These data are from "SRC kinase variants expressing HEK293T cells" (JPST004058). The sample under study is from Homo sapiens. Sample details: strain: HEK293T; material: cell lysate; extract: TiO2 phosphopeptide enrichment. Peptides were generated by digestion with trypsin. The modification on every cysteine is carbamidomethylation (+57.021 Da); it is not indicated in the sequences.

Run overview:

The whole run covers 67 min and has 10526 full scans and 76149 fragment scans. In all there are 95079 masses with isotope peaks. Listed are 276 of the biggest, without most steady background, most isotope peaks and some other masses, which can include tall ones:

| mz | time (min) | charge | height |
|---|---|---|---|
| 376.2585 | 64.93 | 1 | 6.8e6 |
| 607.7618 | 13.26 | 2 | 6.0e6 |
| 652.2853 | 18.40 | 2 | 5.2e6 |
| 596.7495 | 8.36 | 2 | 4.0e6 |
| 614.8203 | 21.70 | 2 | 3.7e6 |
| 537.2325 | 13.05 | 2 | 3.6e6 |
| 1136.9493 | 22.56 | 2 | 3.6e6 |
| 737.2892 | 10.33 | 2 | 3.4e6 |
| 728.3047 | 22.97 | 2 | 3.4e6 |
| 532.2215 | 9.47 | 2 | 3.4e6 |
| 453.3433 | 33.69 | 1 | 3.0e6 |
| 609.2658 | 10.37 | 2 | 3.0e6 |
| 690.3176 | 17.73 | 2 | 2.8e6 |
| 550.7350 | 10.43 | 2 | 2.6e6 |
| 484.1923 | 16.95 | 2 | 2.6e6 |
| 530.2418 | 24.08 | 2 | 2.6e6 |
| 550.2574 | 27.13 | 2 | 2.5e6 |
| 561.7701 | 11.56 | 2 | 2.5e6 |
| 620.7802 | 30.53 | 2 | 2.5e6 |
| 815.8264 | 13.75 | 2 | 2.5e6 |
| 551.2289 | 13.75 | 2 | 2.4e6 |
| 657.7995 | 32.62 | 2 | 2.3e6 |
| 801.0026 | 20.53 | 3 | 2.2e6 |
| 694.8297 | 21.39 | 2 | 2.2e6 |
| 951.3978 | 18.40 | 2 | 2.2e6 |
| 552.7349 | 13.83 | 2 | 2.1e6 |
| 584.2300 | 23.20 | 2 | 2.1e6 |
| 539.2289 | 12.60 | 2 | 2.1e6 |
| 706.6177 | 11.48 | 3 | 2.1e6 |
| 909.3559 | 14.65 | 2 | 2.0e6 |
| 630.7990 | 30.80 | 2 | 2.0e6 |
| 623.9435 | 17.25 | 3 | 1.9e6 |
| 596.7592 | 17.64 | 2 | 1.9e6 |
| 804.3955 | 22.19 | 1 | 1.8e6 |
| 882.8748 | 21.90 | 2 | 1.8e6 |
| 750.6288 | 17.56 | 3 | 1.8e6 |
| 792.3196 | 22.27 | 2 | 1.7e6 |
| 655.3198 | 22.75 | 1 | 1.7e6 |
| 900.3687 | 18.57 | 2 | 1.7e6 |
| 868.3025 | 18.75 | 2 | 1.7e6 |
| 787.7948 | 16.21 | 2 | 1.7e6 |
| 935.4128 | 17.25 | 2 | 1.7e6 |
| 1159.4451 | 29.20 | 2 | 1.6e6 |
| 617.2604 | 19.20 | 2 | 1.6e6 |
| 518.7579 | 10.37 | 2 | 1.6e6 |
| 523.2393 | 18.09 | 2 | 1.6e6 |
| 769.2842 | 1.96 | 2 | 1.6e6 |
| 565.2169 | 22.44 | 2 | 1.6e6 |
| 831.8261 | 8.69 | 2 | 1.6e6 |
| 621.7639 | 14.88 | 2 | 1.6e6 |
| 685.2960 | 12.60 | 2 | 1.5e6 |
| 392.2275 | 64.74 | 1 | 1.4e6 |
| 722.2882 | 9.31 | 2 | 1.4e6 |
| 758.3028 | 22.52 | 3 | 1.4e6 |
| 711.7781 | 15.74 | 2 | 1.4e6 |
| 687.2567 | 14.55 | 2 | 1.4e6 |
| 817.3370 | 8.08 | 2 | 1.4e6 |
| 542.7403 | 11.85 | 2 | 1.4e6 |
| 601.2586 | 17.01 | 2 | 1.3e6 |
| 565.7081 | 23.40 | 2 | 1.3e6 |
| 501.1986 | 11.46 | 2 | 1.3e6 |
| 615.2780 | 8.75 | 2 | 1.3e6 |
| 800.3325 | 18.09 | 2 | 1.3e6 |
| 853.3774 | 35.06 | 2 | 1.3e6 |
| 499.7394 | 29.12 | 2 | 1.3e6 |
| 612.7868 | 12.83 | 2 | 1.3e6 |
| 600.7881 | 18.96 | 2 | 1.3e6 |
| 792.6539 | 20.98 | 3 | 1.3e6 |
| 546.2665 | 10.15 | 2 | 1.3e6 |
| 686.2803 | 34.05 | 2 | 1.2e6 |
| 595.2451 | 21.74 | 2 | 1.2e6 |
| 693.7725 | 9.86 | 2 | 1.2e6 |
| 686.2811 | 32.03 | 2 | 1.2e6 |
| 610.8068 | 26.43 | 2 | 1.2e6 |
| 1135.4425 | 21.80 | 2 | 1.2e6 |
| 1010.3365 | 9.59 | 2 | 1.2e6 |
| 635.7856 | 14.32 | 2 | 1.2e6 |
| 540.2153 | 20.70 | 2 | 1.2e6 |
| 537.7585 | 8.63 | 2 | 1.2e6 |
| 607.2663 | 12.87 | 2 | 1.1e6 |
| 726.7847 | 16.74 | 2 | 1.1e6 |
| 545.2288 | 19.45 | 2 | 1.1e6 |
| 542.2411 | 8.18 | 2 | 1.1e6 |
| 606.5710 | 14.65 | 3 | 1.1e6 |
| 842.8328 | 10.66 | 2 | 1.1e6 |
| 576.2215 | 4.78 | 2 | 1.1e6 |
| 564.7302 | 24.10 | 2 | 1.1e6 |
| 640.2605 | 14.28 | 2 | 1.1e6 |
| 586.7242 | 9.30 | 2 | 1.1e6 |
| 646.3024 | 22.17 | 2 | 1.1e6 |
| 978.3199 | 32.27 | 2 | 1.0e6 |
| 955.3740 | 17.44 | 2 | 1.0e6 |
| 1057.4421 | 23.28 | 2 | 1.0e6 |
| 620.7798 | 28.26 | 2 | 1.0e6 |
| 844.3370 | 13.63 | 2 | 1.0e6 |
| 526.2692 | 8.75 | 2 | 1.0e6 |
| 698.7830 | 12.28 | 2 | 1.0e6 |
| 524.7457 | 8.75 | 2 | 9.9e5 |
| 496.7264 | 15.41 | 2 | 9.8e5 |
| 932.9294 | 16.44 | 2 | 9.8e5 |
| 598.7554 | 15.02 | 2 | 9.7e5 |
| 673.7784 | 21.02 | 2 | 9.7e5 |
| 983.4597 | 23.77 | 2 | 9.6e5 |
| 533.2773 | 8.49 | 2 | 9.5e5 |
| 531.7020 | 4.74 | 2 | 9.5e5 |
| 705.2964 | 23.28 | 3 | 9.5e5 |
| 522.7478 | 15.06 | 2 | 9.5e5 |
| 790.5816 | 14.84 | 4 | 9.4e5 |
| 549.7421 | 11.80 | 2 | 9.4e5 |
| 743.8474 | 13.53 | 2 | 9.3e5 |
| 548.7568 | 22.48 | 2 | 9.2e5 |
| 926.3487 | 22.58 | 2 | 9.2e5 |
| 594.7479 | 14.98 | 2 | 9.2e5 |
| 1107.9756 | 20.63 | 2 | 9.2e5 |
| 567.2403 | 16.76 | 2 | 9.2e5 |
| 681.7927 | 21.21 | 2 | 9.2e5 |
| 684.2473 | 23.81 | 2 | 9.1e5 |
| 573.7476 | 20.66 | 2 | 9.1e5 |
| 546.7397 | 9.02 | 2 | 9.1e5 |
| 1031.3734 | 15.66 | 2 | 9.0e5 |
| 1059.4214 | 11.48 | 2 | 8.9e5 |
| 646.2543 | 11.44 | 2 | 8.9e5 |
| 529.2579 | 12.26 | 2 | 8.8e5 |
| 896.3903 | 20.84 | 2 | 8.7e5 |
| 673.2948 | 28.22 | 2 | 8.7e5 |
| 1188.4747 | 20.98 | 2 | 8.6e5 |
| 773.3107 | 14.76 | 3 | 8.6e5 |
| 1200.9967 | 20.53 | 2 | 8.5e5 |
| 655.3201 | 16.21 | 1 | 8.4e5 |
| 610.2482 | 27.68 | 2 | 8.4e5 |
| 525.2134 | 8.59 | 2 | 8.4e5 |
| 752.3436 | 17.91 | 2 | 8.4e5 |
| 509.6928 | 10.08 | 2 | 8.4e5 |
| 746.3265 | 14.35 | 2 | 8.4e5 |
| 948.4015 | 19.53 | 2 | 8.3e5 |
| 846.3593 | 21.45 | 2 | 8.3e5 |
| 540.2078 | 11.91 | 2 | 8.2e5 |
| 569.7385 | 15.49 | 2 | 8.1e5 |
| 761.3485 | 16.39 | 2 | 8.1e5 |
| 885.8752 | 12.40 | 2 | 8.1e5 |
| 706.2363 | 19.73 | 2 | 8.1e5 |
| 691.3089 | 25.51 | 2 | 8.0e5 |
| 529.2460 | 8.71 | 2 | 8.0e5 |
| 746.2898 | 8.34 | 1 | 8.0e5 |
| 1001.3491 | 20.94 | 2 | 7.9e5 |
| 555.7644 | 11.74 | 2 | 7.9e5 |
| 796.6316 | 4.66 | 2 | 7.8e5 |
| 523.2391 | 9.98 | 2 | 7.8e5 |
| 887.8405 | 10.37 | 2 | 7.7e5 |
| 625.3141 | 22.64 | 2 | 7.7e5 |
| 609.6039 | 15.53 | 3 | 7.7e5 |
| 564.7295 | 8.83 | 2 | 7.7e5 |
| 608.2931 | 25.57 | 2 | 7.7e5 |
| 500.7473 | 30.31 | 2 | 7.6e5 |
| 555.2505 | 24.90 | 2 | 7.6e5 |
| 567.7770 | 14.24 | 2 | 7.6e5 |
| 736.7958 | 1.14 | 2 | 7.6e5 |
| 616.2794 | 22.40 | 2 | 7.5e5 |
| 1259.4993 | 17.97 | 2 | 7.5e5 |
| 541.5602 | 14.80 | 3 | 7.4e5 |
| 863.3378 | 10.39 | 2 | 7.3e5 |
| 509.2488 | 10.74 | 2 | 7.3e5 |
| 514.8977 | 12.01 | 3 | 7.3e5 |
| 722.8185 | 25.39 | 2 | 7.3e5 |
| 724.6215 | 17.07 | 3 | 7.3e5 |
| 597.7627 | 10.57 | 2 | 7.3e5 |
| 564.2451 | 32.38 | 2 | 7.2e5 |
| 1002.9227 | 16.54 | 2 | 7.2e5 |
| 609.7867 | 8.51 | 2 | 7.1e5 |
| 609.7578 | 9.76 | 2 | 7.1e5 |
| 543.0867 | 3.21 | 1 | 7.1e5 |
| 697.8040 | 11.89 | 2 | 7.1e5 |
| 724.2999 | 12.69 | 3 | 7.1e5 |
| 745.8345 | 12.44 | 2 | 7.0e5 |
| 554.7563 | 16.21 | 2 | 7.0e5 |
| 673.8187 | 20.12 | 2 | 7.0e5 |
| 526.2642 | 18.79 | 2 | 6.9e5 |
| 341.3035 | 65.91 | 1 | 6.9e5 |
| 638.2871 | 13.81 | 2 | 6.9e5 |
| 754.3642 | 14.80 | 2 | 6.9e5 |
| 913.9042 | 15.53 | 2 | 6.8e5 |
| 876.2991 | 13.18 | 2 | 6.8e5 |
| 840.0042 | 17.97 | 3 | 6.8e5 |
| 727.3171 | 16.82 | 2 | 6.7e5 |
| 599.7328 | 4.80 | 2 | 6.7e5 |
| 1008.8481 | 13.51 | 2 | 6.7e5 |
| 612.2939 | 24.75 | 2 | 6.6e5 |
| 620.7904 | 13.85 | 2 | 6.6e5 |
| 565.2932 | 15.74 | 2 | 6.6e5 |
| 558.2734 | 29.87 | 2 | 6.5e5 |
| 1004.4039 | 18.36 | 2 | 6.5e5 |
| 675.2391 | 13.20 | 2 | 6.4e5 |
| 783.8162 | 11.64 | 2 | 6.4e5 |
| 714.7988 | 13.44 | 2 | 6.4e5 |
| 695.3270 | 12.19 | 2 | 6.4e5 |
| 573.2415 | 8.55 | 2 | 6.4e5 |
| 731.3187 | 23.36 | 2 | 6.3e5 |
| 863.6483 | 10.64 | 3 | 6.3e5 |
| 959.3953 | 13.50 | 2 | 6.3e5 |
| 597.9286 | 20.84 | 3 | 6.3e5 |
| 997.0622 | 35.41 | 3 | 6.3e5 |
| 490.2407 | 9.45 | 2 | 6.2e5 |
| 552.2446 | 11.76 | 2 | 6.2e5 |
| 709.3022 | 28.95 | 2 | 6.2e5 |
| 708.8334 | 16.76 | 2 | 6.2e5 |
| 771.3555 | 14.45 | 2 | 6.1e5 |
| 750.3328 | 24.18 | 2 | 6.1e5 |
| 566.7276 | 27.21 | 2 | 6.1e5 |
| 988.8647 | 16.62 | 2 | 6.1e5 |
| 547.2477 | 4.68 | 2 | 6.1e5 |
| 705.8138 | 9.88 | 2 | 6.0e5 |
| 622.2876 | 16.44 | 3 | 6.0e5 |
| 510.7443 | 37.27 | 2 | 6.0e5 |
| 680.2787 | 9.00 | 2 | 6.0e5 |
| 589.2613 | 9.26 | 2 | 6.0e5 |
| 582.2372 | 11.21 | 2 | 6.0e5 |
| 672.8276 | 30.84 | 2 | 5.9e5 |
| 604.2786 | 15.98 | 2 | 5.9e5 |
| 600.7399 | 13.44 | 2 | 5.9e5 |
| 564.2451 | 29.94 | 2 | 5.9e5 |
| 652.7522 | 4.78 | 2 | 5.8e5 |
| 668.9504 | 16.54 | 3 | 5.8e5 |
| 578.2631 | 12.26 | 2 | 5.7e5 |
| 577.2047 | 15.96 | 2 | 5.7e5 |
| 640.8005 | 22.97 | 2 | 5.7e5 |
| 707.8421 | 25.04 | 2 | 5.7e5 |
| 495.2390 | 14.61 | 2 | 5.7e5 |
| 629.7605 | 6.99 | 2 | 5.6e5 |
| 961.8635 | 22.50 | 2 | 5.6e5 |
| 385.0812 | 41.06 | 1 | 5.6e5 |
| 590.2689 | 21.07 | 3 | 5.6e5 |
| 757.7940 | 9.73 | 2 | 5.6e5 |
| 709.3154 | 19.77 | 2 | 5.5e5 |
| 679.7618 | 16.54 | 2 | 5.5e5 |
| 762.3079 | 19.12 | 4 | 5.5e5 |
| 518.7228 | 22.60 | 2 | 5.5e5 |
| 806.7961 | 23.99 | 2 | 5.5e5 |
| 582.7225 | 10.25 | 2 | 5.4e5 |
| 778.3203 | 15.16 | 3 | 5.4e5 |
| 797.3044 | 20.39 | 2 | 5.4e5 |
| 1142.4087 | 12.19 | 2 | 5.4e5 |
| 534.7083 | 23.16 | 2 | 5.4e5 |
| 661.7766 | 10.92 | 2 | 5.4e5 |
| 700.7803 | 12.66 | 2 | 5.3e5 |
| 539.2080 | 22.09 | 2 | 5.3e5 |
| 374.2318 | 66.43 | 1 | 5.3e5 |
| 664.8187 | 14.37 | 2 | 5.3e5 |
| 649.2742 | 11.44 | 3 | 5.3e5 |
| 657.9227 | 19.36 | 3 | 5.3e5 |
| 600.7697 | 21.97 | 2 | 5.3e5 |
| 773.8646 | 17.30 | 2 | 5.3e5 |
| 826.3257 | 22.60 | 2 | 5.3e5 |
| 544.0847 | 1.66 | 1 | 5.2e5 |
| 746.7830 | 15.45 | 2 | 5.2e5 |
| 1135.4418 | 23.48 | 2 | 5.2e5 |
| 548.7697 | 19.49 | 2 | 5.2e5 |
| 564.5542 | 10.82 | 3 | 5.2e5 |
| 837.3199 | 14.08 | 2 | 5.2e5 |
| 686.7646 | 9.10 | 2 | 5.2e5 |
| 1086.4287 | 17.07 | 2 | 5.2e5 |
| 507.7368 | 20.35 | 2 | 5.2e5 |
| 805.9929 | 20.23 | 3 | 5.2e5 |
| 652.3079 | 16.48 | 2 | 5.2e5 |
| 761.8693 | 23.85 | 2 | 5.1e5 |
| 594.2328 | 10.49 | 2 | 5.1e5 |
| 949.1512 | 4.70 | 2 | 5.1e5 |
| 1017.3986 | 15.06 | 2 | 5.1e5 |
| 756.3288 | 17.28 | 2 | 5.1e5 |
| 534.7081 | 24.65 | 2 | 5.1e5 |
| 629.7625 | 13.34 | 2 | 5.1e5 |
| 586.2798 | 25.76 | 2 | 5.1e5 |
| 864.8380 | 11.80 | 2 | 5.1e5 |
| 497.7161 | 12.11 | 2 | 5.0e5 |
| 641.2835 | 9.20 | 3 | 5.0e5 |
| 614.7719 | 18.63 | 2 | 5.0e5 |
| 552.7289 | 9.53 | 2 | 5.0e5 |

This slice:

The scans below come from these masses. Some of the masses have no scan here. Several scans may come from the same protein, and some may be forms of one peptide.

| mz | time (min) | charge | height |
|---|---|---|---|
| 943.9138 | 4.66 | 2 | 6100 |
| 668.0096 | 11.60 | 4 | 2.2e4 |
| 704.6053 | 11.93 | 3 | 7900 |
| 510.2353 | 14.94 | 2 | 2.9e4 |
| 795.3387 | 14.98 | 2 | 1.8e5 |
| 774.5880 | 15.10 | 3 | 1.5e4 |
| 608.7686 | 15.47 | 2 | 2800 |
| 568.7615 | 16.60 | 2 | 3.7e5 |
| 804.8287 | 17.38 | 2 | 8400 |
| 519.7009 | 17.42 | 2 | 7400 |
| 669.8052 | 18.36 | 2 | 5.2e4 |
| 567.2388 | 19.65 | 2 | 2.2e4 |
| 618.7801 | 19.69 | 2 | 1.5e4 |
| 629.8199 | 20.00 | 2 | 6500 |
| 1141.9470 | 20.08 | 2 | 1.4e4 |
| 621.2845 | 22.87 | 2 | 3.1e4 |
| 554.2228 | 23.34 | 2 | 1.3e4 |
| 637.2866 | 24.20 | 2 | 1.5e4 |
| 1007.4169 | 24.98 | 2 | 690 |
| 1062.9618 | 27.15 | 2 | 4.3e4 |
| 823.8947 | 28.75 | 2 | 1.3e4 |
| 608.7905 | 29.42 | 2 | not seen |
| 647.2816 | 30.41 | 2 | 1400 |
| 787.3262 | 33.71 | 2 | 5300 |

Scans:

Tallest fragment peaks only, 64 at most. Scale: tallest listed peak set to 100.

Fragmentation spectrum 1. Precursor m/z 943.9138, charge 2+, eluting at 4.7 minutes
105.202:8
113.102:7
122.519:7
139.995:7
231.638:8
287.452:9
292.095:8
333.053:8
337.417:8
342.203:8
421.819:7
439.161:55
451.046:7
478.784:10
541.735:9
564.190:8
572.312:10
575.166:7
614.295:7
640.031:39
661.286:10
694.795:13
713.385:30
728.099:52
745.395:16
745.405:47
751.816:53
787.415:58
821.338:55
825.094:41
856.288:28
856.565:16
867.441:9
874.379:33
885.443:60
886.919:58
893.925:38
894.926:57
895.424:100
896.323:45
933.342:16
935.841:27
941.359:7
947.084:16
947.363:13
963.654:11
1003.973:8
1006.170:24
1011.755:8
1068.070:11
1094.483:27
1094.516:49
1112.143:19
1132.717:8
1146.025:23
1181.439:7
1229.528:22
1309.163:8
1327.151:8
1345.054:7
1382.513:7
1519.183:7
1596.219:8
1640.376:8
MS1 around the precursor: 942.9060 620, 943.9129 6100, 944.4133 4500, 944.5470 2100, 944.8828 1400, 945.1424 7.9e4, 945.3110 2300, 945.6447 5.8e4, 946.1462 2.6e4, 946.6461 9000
Rank 1: not identified

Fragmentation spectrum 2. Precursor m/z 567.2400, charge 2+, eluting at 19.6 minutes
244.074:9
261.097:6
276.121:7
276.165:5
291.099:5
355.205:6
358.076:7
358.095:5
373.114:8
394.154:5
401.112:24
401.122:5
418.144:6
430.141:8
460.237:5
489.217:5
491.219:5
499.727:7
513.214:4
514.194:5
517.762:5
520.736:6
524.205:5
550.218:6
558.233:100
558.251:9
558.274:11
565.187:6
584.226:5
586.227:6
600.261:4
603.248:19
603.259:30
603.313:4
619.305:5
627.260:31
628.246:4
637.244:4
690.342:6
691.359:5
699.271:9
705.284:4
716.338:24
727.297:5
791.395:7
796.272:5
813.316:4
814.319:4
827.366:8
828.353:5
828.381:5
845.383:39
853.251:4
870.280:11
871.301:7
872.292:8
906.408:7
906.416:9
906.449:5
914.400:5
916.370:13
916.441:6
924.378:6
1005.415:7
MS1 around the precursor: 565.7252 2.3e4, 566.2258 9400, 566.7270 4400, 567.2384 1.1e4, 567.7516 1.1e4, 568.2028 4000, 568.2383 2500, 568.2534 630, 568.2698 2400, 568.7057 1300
Rank 1: QCEINY(+79.97)VK
Est. probability: 0.99
From: Protein FRG1 (FRG1, Q14331)
Ion assignments: 489.22: y3 +Y(+79.97)VK | 603.26: y4 +N | 716.34: y5 +I | 845.38: y6 +E | 1005.42: y7 +C | 418.14: b3 +QCE | 586.23: y4-17 | 827.37: y6-18 | 828.35: y6-17 | 401.11: b3-17 | 513.21: b4-18 | 514.19: b4-17 | 627.26: b5-18 | 628.25: b5-17 | 870.28: b6-18 | 261.10: a2 | 558.23: precursor-18(2+)

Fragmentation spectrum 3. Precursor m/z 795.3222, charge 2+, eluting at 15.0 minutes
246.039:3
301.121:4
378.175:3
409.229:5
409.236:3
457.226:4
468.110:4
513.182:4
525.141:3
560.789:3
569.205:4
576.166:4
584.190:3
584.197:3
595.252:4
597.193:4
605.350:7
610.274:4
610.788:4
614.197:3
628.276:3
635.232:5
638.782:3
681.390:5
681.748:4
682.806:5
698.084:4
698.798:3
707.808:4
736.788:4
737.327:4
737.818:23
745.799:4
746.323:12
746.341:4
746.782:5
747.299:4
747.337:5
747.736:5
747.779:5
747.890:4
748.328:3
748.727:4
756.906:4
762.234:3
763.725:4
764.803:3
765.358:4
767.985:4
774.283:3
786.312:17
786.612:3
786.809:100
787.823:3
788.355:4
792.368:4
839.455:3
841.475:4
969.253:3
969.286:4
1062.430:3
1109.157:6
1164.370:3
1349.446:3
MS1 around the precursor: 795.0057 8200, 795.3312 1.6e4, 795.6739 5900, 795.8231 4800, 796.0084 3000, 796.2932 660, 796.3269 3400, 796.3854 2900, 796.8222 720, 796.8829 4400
Rank 1: QY(+79.97)PDS(+79.97)PHPVPHR
Est. probability: 0.90
From: Regulation of nuclear pre-mRNA domain-containing protein 2 (RPRD2, Q5VT52)
Ion assignments: 409.23: y3 +PHR | 605.35: y5 +PV | 839.46: y7 +PH | 560.79: y10-98(2+) | 1164.37: b9-17 | 746.32: precursor-98(2+) | 786.31: precursor-18(2+) | 786.81: precursor-17(2+) | 614.20: internal PDS(+79.97)PH

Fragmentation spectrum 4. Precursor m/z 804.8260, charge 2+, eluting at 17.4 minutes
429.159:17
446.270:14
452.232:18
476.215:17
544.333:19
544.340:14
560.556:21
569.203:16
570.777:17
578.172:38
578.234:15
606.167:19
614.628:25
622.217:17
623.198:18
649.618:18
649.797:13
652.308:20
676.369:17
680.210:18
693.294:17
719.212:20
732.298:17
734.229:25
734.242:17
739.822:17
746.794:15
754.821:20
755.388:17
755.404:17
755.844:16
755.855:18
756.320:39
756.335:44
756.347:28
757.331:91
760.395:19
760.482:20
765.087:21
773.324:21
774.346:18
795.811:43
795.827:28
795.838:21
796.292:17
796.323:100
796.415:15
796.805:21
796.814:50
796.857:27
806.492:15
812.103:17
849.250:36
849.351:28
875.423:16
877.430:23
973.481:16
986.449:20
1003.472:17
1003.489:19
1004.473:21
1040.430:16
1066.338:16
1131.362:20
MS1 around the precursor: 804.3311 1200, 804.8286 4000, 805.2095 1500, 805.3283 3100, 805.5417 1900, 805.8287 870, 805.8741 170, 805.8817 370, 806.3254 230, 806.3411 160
Rank 1: (-17.03)-QNY(+79.97)HQDSEAAINR
Est. probability: 0.90
From: Ferritin heavy chain (FTH1, P02794)
Ion assignments: 760.40: y7 | 875.42: y8 +D | 1003.47: y9 +Q | 570.78: y10(2+) +H | 606.17: b4 | 734.23: b5 +Q | 849.25: b6 +D | 986.45: y9-17 | 578.17: a4 | 755.84: precursor-98(2+) | 795.83: precursor-18(2+) | 796.32: precursor-17(2+) | 623.20: internal NY(+79.97)HQ | 1004.47: y9+i

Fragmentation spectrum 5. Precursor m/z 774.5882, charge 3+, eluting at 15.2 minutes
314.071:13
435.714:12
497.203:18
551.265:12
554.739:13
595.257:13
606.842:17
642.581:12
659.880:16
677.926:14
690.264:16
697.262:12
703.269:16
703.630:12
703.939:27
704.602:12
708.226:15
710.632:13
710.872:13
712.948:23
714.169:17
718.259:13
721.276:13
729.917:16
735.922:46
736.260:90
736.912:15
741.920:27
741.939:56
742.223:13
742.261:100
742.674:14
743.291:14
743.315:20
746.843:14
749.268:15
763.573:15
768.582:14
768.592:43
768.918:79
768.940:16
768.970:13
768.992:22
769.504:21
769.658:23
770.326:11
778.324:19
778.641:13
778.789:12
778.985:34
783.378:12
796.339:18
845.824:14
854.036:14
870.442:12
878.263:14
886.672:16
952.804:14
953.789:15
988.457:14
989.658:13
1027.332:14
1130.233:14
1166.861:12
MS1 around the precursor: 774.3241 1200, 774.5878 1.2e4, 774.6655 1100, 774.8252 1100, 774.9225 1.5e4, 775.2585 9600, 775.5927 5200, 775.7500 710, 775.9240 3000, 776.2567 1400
Rank 1: no reliable match

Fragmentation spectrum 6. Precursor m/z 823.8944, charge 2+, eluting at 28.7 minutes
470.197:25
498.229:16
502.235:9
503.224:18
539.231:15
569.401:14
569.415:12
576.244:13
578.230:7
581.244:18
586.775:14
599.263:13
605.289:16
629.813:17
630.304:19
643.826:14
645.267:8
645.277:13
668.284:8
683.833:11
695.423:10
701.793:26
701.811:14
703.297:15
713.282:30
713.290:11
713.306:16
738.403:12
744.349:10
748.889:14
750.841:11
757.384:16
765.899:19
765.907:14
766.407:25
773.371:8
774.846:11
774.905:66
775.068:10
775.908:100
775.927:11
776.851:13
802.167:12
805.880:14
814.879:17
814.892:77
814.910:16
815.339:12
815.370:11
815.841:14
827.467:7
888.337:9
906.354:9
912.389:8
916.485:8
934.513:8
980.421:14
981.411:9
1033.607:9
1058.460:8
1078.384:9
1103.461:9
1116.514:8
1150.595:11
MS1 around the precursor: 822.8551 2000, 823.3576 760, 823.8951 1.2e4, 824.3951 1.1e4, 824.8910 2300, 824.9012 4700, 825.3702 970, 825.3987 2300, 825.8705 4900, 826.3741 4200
Rank 1: TGSDHTNPTS(+79.97)PLLVK
Est. probability: 0.55
From: RalBP1-associated Eps domain-containing protein 1 (REPS1, Q96D71), if the peptide is right
Ion assignments: 569.40: y5 | 934.51: y8 +PTS(+79.97) | 643.83: y11(2+) +HTN | 773.37: y14(2+) +GSD | 713.28: b7 | 1078.38: b10 +PTS(+79.97) | 750.84: b14(2+) | 916.49: y8-18 | 980.42: b10-98 | 539.23: b11-98(2+) | 774.91: precursor-98(2+) | 814.89: precursor-18(2+) | 815.37: precursor-17(2+) | 576.24: internal PTS(+79.97)PL

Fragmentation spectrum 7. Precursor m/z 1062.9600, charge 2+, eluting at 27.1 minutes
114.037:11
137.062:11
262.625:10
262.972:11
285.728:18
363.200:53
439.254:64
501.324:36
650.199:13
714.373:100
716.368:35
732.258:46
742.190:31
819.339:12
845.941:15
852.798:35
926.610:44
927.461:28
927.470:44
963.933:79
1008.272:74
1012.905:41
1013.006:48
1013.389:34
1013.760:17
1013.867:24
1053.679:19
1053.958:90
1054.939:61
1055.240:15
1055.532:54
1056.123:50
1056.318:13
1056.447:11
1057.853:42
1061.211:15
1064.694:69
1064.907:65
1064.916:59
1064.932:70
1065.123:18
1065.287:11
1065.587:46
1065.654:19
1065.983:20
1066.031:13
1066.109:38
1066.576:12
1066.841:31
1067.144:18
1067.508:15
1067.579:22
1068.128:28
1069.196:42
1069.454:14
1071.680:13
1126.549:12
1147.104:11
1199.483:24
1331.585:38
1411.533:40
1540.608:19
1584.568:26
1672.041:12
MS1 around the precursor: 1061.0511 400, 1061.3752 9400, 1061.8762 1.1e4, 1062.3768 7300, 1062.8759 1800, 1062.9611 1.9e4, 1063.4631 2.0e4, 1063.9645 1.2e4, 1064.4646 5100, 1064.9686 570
Rank 1: KLDVEEPDSANSSFY(+79.97)STR
Est. probability: 0.60
From: Nuclear mitotic apparatus protein 1 (NUMA1, Q14980), if the peptide is right
Ion assignments: 363.20: y3 +STR | 1199.48: y10 | 1540.61: y13 +EPD | 714.37: b6 | 439.25: b4-17 | 1053.96: precursor-18(2+)

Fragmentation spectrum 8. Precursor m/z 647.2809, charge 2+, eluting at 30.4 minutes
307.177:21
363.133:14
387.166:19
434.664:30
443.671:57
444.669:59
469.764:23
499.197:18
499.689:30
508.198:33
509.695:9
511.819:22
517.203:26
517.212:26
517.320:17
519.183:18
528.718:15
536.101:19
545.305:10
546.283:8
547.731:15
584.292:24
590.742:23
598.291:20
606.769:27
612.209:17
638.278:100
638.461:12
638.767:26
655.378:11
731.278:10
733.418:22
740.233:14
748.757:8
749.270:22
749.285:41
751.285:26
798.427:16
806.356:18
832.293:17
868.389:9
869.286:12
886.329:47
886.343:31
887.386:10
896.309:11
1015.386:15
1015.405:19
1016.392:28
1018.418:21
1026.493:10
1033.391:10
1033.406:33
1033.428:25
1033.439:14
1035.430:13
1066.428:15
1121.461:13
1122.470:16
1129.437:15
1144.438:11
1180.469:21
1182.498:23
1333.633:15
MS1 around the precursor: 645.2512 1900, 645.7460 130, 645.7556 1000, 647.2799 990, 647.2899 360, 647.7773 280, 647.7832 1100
Rank 1: LFFHTEY(+79.97)EK
Est. probability: 0.99
From: Zinc finger protein 182 (ZNF182, P17025)
Ion assignments: 519.18: y3 +Y(+79.97)EK | 749.27: y5 +TE | 886.33: y6 +H | 443.67: y6(2+) | 1033.41: y7 +F | 517.20: y7(2+) | 1180.47: y8 +F | 590.74: y8(2+) | 1018.42: b7 | 731.28: y5-18 | 434.66: y6-18(2+) | 1015.39: y7-18 | 1016.39: y7-17 | 508.20: y7-18(2+) | 1129.44: b8-18 | 598.29: precursor-98(2+) | 638.28: precursor-18(2+) | 638.77: precursor-17(2+)

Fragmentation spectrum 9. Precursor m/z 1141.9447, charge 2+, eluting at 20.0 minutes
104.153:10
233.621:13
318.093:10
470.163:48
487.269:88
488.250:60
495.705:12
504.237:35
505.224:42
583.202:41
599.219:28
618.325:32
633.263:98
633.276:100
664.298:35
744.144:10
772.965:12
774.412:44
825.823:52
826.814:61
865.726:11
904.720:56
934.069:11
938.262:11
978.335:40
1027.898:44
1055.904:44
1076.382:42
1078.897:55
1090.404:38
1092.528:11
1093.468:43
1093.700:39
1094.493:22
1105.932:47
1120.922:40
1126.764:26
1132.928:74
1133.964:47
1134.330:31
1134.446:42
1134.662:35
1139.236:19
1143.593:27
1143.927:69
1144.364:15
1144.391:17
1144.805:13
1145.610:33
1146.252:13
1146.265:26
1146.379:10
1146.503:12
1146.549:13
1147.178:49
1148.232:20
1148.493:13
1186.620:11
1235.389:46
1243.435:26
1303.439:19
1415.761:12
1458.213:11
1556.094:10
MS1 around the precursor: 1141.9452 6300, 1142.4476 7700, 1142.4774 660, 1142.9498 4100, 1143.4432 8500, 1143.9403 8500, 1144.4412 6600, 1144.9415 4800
Rank 1: not identified

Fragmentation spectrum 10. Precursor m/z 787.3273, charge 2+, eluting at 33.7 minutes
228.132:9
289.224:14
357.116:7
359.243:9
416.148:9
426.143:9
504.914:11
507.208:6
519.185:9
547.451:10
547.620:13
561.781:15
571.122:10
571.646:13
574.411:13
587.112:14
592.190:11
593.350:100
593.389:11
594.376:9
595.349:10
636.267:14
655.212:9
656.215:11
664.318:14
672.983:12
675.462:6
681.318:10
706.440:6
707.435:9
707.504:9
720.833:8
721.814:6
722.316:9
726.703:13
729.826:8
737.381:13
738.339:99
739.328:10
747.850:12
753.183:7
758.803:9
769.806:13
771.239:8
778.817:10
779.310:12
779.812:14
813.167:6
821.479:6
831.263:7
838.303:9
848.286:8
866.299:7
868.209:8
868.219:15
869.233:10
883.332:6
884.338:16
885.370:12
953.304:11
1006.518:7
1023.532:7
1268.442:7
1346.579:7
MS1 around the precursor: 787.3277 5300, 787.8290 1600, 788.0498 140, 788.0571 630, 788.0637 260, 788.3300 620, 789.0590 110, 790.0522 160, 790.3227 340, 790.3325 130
Rank 1: NLY(+79.97)S(+79.97)DDIPHALR
Est. probability: 0.99
From: Eukaryotic translation initiation factor 3 subunit E (EIF3E, P60228)
Ion assignments: 359.24: y3 +ALR | 593.35: y5 +PH | 706.44: y6 +I | 228.13: b2 +NL | 753.18: b5 +Y(+79.97)S(+79.97)D | 868.22: b6 +D | 681.32: y11-98(2+) | 655.21: b5-98 | 883.33: b7-98 | 1268.44: b10-18 | 738.34: precursor-98(2+) | 778.82: precursor-17(2+)

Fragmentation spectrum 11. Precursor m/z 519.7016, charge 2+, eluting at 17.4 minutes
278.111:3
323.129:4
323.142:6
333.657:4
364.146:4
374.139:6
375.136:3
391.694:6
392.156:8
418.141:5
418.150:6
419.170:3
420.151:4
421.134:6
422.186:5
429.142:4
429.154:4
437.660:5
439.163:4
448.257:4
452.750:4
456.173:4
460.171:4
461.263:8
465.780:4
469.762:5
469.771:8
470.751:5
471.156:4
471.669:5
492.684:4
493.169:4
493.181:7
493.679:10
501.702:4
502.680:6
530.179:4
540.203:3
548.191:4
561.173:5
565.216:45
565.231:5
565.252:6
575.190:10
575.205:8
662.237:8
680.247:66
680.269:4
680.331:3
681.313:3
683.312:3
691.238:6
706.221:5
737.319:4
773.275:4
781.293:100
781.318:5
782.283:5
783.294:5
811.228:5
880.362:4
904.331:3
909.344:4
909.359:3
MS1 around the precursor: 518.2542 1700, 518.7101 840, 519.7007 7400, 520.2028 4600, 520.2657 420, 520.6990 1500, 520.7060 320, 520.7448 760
Rank 1: EQTDFY(+79.97)R
Est. probability: 0.99
From: Chromodomain-helicase-DNA-binding protein 8 (CHD8, Q9HCK8)
Ion assignments: 418.15: y2 +Y(+79.97)R | 565.22: y3 +F | 680.25: y4 +D | 781.29: y5 +T | 909.34: y6 +Q | 548.19: y3-17 | 662.24: y4-18 | 456.17: b4-18

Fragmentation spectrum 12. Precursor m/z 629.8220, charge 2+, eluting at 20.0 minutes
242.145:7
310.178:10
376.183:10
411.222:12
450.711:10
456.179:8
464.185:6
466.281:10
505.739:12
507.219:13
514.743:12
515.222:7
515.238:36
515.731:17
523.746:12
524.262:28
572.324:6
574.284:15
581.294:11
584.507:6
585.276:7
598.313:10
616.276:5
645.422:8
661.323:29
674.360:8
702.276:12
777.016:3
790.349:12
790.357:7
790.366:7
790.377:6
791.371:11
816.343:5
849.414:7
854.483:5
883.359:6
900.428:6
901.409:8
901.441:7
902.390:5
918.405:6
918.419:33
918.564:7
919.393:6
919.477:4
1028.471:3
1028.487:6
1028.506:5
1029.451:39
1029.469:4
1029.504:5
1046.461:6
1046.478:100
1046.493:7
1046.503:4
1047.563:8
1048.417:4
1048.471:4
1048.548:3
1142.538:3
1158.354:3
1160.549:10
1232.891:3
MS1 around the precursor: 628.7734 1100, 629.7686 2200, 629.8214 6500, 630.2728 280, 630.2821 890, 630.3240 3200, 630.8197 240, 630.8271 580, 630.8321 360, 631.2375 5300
Rank 1: VIQQESYTYK
Est. probability: 0.99
From: Eukaryotic translation initiation factor 3 subunit E (EIF3E, P60228)
Ion assignments: 310.18: y2 +YK | 411.22: y3 +T | 574.28: y4 +Y | 661.32: y5 +S | 790.37: y6 +E | 918.42: y7 +Q | 1046.48: y8 +Q | 523.75: y8(2+) | 598.31: b5 | 901.41: y7-17 | 450.71: y7-18(2+) | 1028.47: y8-18 | 1029.45: y8-17 | 514.74: y8-18(2+) | 515.22: y8-17(2+) | 1142.54: y9-17 | 581.29: b5-17

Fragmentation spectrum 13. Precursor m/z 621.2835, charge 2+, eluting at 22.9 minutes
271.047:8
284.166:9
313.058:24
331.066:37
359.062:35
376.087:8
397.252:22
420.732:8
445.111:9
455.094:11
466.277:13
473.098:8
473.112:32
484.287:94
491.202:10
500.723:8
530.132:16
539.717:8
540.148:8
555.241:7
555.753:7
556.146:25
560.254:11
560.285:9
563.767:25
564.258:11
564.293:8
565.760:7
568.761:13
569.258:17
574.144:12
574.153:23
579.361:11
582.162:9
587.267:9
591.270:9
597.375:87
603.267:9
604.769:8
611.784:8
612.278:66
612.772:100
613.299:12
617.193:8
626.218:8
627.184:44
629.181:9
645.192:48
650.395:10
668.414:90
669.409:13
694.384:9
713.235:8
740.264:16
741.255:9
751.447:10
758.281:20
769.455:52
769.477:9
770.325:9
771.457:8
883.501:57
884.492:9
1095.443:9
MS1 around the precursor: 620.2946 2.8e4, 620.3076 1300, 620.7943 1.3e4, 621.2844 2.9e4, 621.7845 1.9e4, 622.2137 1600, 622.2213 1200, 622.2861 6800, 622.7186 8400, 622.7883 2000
Rank 1: DY(+79.97)NTALSLHK
Est. probability: 0.99
From: RNA-binding protein 12B (RBM12B, Q8IXT5)
Ion assignments: 397.25: y3 +LHK | 484.29: y4 +S | 597.38: y5 +L | 668.41: y6 +A | 769.46: y7 +T | 883.50: y8 +N | 563.77: y9(2+) +Y(+79.97) | 359.06: b2 +DY(+79.97) | 473.11: b3 +N | 574.15: b4 +T | 645.19: b5 +A | 758.28: b6 +L | 1095.44: b9 +SLH | 466.28: y4-18 | 579.36: y5-18 | 650.40: y6-18 | 751.45: y7-18 | 455.09: b3-18 | 556.15: b4-18 | 627.18: b5-18 | 740.26: b6-18 | 741.26: b6-17 | 539.72: b9-17(2+) | 331.07: a2 | 445.11: a3 | 617.19: a5 | 612.28: precursor-18(2+) | 612.77: precursor-17(2+)

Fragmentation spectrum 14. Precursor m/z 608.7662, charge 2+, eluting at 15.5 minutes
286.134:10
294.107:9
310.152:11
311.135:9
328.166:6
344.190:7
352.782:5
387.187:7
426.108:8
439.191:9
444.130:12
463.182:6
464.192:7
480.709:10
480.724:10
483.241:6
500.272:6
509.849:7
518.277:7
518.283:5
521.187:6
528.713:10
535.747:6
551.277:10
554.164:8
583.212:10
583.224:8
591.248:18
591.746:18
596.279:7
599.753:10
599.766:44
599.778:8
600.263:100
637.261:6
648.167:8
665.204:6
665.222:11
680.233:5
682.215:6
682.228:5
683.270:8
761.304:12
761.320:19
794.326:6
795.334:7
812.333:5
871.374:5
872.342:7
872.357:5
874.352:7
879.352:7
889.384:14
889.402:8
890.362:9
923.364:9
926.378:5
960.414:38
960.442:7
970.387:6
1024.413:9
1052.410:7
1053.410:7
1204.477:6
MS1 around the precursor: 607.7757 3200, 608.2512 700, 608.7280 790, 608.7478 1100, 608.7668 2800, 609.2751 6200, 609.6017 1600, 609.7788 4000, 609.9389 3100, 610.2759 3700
Rank 1: QQAQY(+79.97)LEEK
Est. probability: 0.99
From: A-kinase anchor protein 13 (AKAP13, Q12802)
Ion assignments: 518.28: y4 | 761.30: y5 +Y(+79.97) | 889.38: y6 +Q | 960.41: y7 +A | 480.71: y7(2+) | 328.17: b3 +QQA | 812.33: b6 +QY(+79.97)L | 387.19: y3-18 | 500.27: y4-18 | 871.37: y6-18 | 872.34: y6-17 | 310.15: b3-18 | 311.14: b3-17 | 439.19: b4-17 | 682.23: b5-17 | 794.33: b6-18 | 923.36: b7-18 | 1052.41: b8-18 | 1053.41: b8-17 | 599.77: precursor-18(2+) | 600.26: precursor-17(2+)

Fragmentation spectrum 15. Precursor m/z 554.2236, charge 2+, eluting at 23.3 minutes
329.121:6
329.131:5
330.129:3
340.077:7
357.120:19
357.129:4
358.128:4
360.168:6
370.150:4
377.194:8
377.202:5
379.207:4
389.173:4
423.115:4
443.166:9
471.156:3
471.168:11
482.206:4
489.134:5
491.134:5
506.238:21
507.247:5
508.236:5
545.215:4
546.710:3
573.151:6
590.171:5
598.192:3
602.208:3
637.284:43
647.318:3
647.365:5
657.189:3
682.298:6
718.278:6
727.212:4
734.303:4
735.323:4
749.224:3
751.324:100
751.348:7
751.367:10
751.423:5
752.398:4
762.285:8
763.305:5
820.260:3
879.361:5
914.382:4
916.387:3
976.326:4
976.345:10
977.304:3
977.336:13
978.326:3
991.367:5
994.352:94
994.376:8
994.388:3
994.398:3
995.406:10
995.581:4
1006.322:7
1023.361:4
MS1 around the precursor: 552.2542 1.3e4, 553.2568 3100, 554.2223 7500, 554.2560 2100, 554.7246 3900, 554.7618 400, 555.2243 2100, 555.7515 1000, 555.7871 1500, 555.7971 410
Rank 1: IY(+79.97)NMEMAR
Est. probability: 0.99
From: Small ribosomal subunit protein bS21m (MRPS21, P82921)
Ion assignments: 377.19: y3 +MAR | 506.24: y4 +E | 637.28: y5 +M | 751.32: y6 +N | 994.35: y7 +Y(+79.97) | 357.12: b2 +IY(+79.97) | 471.17: b3 +N | 602.21: b4 +M | 360.17: y3-17 | 734.30: y6-17 | 976.35: y7-18 | 977.34: y7-17 | 329.12: a2 | 443.17: a3 | 545.22: precursor-18(2+)

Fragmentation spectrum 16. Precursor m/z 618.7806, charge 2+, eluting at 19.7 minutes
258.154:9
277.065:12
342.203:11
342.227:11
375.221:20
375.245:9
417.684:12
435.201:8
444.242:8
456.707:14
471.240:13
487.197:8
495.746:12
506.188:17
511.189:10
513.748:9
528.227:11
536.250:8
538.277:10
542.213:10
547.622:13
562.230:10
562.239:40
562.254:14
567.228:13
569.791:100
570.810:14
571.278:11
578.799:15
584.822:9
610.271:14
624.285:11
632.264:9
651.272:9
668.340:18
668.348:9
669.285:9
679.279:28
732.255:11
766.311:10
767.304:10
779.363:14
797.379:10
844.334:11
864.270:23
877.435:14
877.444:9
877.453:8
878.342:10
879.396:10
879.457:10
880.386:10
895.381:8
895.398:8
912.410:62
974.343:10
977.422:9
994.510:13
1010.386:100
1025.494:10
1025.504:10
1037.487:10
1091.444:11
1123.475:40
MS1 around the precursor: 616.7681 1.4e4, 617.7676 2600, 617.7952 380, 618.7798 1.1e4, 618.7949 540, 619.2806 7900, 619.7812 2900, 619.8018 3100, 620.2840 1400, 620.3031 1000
Rank 1: ILDESHS(+79.97)IDK
Est. probability: 0.98
From: Chromodomain-helicase-DNA-binding protein 8 (CHD8, Q9HCK8)
Ion assignments: 375.22: y3 +IDK | 542.21: y4 +S(+79.97) | 679.28: y5 +H | 766.31: y6 +S | 1010.39: y8 +DE | 1123.48: y9 +L | 562.24: y9(2+) | 342.20: b3 +ILD | 471.24: b4 +E | 444.24: y4-98 | 668.34: y6-98 | 797.38: y7-98 | 878.34: y7-17 | 912.41: y8-98 | 456.71: y8-98(2+) | 1025.49: y9-98 | 844.33: b7-18 | 877.44: b8-98 | 569.79: precursor-98(2+) | 610.27: precursor-17(2+)

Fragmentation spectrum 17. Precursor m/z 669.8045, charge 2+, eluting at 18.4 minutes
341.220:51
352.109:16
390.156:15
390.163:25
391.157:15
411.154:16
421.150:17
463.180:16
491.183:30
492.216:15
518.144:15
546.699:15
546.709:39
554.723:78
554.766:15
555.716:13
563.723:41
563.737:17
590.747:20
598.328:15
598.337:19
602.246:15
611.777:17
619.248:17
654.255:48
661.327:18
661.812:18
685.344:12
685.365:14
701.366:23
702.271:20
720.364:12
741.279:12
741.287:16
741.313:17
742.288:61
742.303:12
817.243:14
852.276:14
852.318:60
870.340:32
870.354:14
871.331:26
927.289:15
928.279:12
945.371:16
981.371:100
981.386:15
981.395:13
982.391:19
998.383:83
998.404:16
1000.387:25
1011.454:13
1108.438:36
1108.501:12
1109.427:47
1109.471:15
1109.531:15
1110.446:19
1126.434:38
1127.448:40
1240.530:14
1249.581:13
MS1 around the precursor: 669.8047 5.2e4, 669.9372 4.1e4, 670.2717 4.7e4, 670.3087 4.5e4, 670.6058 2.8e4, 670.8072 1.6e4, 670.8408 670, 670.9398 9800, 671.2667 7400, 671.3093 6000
Against scan 12, the neutral mass is about 79.96 Da heavier. The peaks in common include scan 12's b5. Shifted by that mass: scan 12's y3 to 491.18, y4 to 654.26, y5 to 741.29, y6 to 870.34, y7 to 998.38.
Rank 1: VIQQESYTY(+79.97)K
Est. probability: 0.70
Also possible: VIQQESY(+79.97)TYK (confidence 0.25)
From: Eukaryotic translation initiation factor 3 subunit E (EIF3E, P60228)
Ion assignments for the leading candidate: 491.18: y3 +TY(+79.97)K | 654.26: y4 +Y | 741.29: y5 +S | 870.34: y6 +E | 998.38: y7 +Q | 1126.43: y8 +Q | 563.72: y8(2+) | 341.22: b3 +VIQ | 598.33: b5 +QE | 685.34: b6 +S | 852.32: y6-18 | 981.37: y7-17 | 1108.44: y8-18 | 1109.43: y8-17 | 554.72: y8-18(2+)

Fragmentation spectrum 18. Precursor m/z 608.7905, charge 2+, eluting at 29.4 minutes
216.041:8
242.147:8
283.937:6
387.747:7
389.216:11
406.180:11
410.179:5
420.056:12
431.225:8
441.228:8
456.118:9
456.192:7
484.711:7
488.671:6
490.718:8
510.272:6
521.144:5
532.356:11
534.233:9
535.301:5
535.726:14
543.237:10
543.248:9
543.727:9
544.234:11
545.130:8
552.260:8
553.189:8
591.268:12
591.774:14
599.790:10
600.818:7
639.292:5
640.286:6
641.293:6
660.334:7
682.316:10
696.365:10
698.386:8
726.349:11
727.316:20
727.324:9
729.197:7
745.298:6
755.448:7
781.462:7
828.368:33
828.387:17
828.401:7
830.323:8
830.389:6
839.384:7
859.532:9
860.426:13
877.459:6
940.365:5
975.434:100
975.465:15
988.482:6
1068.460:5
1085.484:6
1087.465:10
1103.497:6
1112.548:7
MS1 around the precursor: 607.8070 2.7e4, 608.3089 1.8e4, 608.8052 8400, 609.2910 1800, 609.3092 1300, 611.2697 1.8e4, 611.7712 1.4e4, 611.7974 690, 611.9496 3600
Rank 1: IQFTSLY(+79.97)HK
Est. probability: 0.99
From: Forkhead box protein K1 (FOXK1, P85037)
Ion assignments: 640.29: y4 | 727.32: y5 +S | 828.37: y6 +T | 975.43: y7 +F | 1103.50: y8 +Q | 552.26: y8(2+) | 242.15: b2 +IQ | 389.22: b3 +F | 406.18: y6-17(2+) | 1085.48: y8-18 | 543.25: y8-18(2+) | 543.73: y8-17(2+) | 599.79: precursor-18(2+) | 216.04: Y(ph) immonium | 544.23: y8-17(2+)+i

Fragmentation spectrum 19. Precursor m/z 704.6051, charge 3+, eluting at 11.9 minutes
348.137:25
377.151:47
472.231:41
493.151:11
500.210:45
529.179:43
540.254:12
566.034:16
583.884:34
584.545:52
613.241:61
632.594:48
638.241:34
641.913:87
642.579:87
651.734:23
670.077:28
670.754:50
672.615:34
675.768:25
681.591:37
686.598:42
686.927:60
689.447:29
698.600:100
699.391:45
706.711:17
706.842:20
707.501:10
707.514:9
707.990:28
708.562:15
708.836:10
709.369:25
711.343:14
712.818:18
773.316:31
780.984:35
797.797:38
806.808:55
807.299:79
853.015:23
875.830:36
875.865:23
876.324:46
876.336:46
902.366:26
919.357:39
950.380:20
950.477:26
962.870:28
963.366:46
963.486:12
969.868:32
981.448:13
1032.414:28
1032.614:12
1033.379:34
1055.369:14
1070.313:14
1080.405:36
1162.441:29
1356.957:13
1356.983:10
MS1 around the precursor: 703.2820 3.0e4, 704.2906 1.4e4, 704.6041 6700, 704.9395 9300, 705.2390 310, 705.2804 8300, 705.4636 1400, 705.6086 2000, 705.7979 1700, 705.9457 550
Rank 1: STSSHGTDEMESSSY(+79.97)RDR
Est. probability: 0.60
Also possible: STSSHGTDEMESSS(+79.97)YRDR (confidence 0.15); STSSHGTDEMESS(+79.97)SYRDR (confidence 0.10); STSSHGTDEMES(+79.97)SSYRDR (confidence 0.05)
From: PHD finger protein 6 (PHF6, Q8IWS0)
Ion assignments for the leading candidate: 950.38: y7 | 806.81: y13(2+) | 641.91: y16(3+) +SSH | 500.21: b5 | 773.32: b8 +GTD | 902.37: b9 +E | 1033.38: b10 +M | 1162.44: b11 +E | 797.80: y13-18(2+) | 698.60: precursor-18(3+)

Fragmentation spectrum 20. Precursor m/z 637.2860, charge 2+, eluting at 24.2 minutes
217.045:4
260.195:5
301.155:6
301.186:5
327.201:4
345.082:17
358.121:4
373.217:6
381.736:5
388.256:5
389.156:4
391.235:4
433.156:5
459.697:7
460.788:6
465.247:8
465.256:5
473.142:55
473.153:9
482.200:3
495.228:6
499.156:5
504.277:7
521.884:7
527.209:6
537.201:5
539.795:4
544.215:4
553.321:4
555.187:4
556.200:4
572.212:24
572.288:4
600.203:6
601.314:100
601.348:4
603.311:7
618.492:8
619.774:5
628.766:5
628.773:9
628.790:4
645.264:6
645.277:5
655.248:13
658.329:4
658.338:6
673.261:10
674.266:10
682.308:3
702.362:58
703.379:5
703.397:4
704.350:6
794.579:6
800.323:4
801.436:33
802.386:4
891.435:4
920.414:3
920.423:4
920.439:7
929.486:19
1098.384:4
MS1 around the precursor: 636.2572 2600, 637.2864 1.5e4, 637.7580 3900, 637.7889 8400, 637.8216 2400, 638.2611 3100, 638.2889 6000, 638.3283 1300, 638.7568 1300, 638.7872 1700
Rank 1: TY(+79.97)QVTPMTPR
Est. probability: 0.99
From: Disks large-associated protein 5 (DLGAP5, Q15398)
Ion assignments: 373.22: y3 +TPR | 601.31: y5 +PM | 301.16: y5(2+) | 702.36: y6 +T | 801.44: y7 +V | 929.49: y8 +Q | 465.25: y8(2+) | 345.08: b2 +TY(+79.97) | 473.14: b3 +Q | 572.21: b4 +V | 673.26: b5 +T | 555.19: b4-17 | 655.25: b5-18 | 544.22: a4 | 645.26: a5 | 628.77: precursor-17(2+)

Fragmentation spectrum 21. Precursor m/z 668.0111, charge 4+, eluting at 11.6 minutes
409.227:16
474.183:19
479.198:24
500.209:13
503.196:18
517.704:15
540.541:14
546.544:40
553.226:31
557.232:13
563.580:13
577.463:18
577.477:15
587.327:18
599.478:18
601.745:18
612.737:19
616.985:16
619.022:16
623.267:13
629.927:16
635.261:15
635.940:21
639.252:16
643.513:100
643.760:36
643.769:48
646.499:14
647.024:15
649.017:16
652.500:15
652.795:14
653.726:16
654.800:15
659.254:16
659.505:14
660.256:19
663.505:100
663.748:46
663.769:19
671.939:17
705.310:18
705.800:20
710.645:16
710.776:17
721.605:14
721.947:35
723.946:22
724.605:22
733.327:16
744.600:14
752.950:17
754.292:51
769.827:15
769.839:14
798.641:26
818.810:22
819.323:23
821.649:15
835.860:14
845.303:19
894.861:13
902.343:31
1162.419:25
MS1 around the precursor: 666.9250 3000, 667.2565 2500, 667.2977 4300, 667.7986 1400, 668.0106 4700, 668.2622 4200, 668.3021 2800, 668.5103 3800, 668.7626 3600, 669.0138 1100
Rank 1: STSSHGTDEMESSSY(+79.97)RDRS(+79.97)PHR
Est. probability: 0.50
Also possible: STSSHGTDEMESSS(+79.97)YRDRS(+79.97)PHR (confidence 0.10); STSSHGTDEMESSS(+79.97)Y(+79.97)RDRSPHR (confidence 0.10); STSSHGTDEMESS(+79.97)SYRDRS(+79.97)PHR (confidence 0.10)
From: PHD finger protein 6 (PHF6, Q8IWS0), if the peptide is right
Ion assignments for the leading candidate: 409.23: y3 +PHR | 710.78: y10(2+) | 474.18: y10(3+) | 754.29: y11(2+) +S | 503.20: y11(3+) | 818.81: y12(2+) +E | 723.95: y17(3+) | 798.64: y19(3+) +SH | 500.21: b5 | 557.23: b6 +G | 902.34: b9 +TDE | 1162.42: b11 +ME | 705.31: y11-98(2+) | 769.83: y12-98(2+) | 643.51: precursor-98(4+) | 663.51: precursor-18(4+) | 663.75: precursor-17(4+) | 643.76: precursor-98(4+)+i | 643.77: precursor-98(4+)+i

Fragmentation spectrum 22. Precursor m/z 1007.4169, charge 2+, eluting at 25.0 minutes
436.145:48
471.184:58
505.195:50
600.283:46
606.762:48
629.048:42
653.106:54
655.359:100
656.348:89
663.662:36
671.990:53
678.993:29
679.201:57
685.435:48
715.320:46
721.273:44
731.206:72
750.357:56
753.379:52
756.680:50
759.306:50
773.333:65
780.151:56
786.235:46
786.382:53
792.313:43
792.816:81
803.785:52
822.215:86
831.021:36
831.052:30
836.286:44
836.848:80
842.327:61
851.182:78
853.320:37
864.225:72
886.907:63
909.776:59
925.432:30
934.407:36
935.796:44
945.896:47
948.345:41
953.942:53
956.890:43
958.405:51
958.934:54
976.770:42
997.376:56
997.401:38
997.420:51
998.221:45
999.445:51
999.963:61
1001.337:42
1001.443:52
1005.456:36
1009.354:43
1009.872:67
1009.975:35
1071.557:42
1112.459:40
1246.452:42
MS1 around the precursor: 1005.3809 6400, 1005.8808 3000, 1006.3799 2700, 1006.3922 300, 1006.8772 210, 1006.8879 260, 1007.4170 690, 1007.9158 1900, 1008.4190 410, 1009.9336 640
Rank 1: NTSSDNS(+79.97)DVEVMPAQSPR
Est. probability: 0.40
Also possible: NTSS(+79.97)DNSDVEVMPAQSPR (confidence 0.10); NTS(+79.97)SDNSDVEVMPAQSPR (confidence 0.05)
From: Chromodomain-helicase-DNA-binding protein 8 (CHD8, Q9HCK8), if the peptide is right
Ion assignments for the leading candidate: 655.36: y6 | 786.38: y7 +M | 505.20: b5 | 786.24: b7 +NS(+79.97)

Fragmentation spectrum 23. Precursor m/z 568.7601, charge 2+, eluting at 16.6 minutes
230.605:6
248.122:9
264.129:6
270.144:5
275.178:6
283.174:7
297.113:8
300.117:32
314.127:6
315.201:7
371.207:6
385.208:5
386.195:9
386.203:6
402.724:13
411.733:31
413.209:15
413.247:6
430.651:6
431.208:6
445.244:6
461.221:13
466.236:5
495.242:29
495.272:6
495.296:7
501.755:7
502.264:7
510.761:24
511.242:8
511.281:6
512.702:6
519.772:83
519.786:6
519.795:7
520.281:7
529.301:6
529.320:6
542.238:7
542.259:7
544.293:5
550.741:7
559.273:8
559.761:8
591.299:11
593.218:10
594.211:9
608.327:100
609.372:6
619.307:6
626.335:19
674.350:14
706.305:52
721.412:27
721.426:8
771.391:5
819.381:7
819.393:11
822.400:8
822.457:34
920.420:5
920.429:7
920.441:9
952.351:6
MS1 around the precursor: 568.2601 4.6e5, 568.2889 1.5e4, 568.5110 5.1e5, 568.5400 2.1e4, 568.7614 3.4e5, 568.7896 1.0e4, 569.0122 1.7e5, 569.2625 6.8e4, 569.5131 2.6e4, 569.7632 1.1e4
Rank 1: DTTIINHS(+79.97)R
Est. probability: 0.99
From: Angiomotin-like protein 1 (AMOTL1, Q8IY63)
Ion assignments: 593.22: y4 | 297.11: y4(2+) | 706.31: y5 +I | 819.39: y6 +I | 920.44: y7 +T | 511.24: y8(2+) +T | 431.21: b4 | 544.29: b5 +I | 495.24: y4-98 | 248.12: y4-98(2+) | 608.33: y5-98 | 721.41: y6-98 | 822.46: y7-98 | 411.73: y7-98(2+) | 300.12: b3-18 | 413.21: b4-18 | 519.77: precursor-98(2+) | 559.76: precursor-18(2+)

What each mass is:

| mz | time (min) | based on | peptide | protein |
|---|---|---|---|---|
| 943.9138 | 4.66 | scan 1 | unknown | - |
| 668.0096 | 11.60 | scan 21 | STSSHGTDEMESSSY(+79.97)RDRS(+79.97)PHR (only a guess) | PHF6, if the peptide is right |
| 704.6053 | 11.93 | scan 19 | STSSHGTDEMESSSY(+79.97)RDR (site uncertain) | PHF6 |
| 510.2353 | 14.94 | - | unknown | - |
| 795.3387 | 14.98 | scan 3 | QY(+79.97)PDS(+79.97)PHPVPHR | RPRD2 |
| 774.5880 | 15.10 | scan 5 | unknown | - |
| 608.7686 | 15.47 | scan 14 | QQAQY(+79.97)LEEK | AKAP13 |
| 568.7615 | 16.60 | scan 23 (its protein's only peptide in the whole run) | DTTIINHS(+79.97)R | AMOTL1 (rests on one peptide) |
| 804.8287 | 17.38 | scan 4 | (-17.03)-QNY(+79.97)HQDSEAAINR | FTH1 |
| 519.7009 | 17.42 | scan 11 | EQTDFY(+79.97)R | CHD8 |
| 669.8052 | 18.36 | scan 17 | VIQQESYTY(+79.97)K (site uncertain) | EIF3E |
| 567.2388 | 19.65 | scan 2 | QCEINY(+79.97)VK | FRG1 |
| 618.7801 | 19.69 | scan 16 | ILDESHS(+79.97)IDK | CHD8 |
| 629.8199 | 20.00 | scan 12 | VIQQESYTYK | EIF3E |
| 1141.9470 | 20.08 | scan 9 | unknown | - |
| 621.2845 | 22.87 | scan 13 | DY(+79.97)NTALSLHK | RBM12B |
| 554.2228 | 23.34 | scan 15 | IY(+79.97)NMEMAR | MRPS21 |
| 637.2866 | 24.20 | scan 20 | TY(+79.97)QVTPMTPR | DLGAP5 |
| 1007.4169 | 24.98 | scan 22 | NTSSDNS(+79.97)DVEVMPAQSPR (only a guess) | CHD8, if the peptide is right |
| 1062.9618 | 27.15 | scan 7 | KLDVEEPDSANSSFY(+79.97)STR (uncertain) | NUMA1, if the peptide is right |
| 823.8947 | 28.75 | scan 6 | TGSDHTNPTS(+79.97)PLLVK (uncertain) | REPS1, if the peptide is right |
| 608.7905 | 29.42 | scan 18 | IQFTSLY(+79.97)HK | FOXK1 |
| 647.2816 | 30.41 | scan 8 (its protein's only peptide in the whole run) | LFFHTEY(+79.97)EK | ZNF182 (rests on one peptide) |
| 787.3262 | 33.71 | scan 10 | NLY(+79.97)S(+79.97)DDIPHALR | EIF3E |

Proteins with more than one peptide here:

- Scans 10, 12 and 17: 2 peptides of Eukaryotic translation initiation factor 3 subunit E (EIF3E, P60228). These scans cover residues 60-71 and 280-289 of its 445 residues.
- Scans 11 and 16: 2 peptides of Chromodomain-helicase-DNA-binding protein 8 (CHD8, Q9HCK8). These scans cover residues 729-738 and 1802-1808 of its 2581 residues. Scan 22 may belong here too.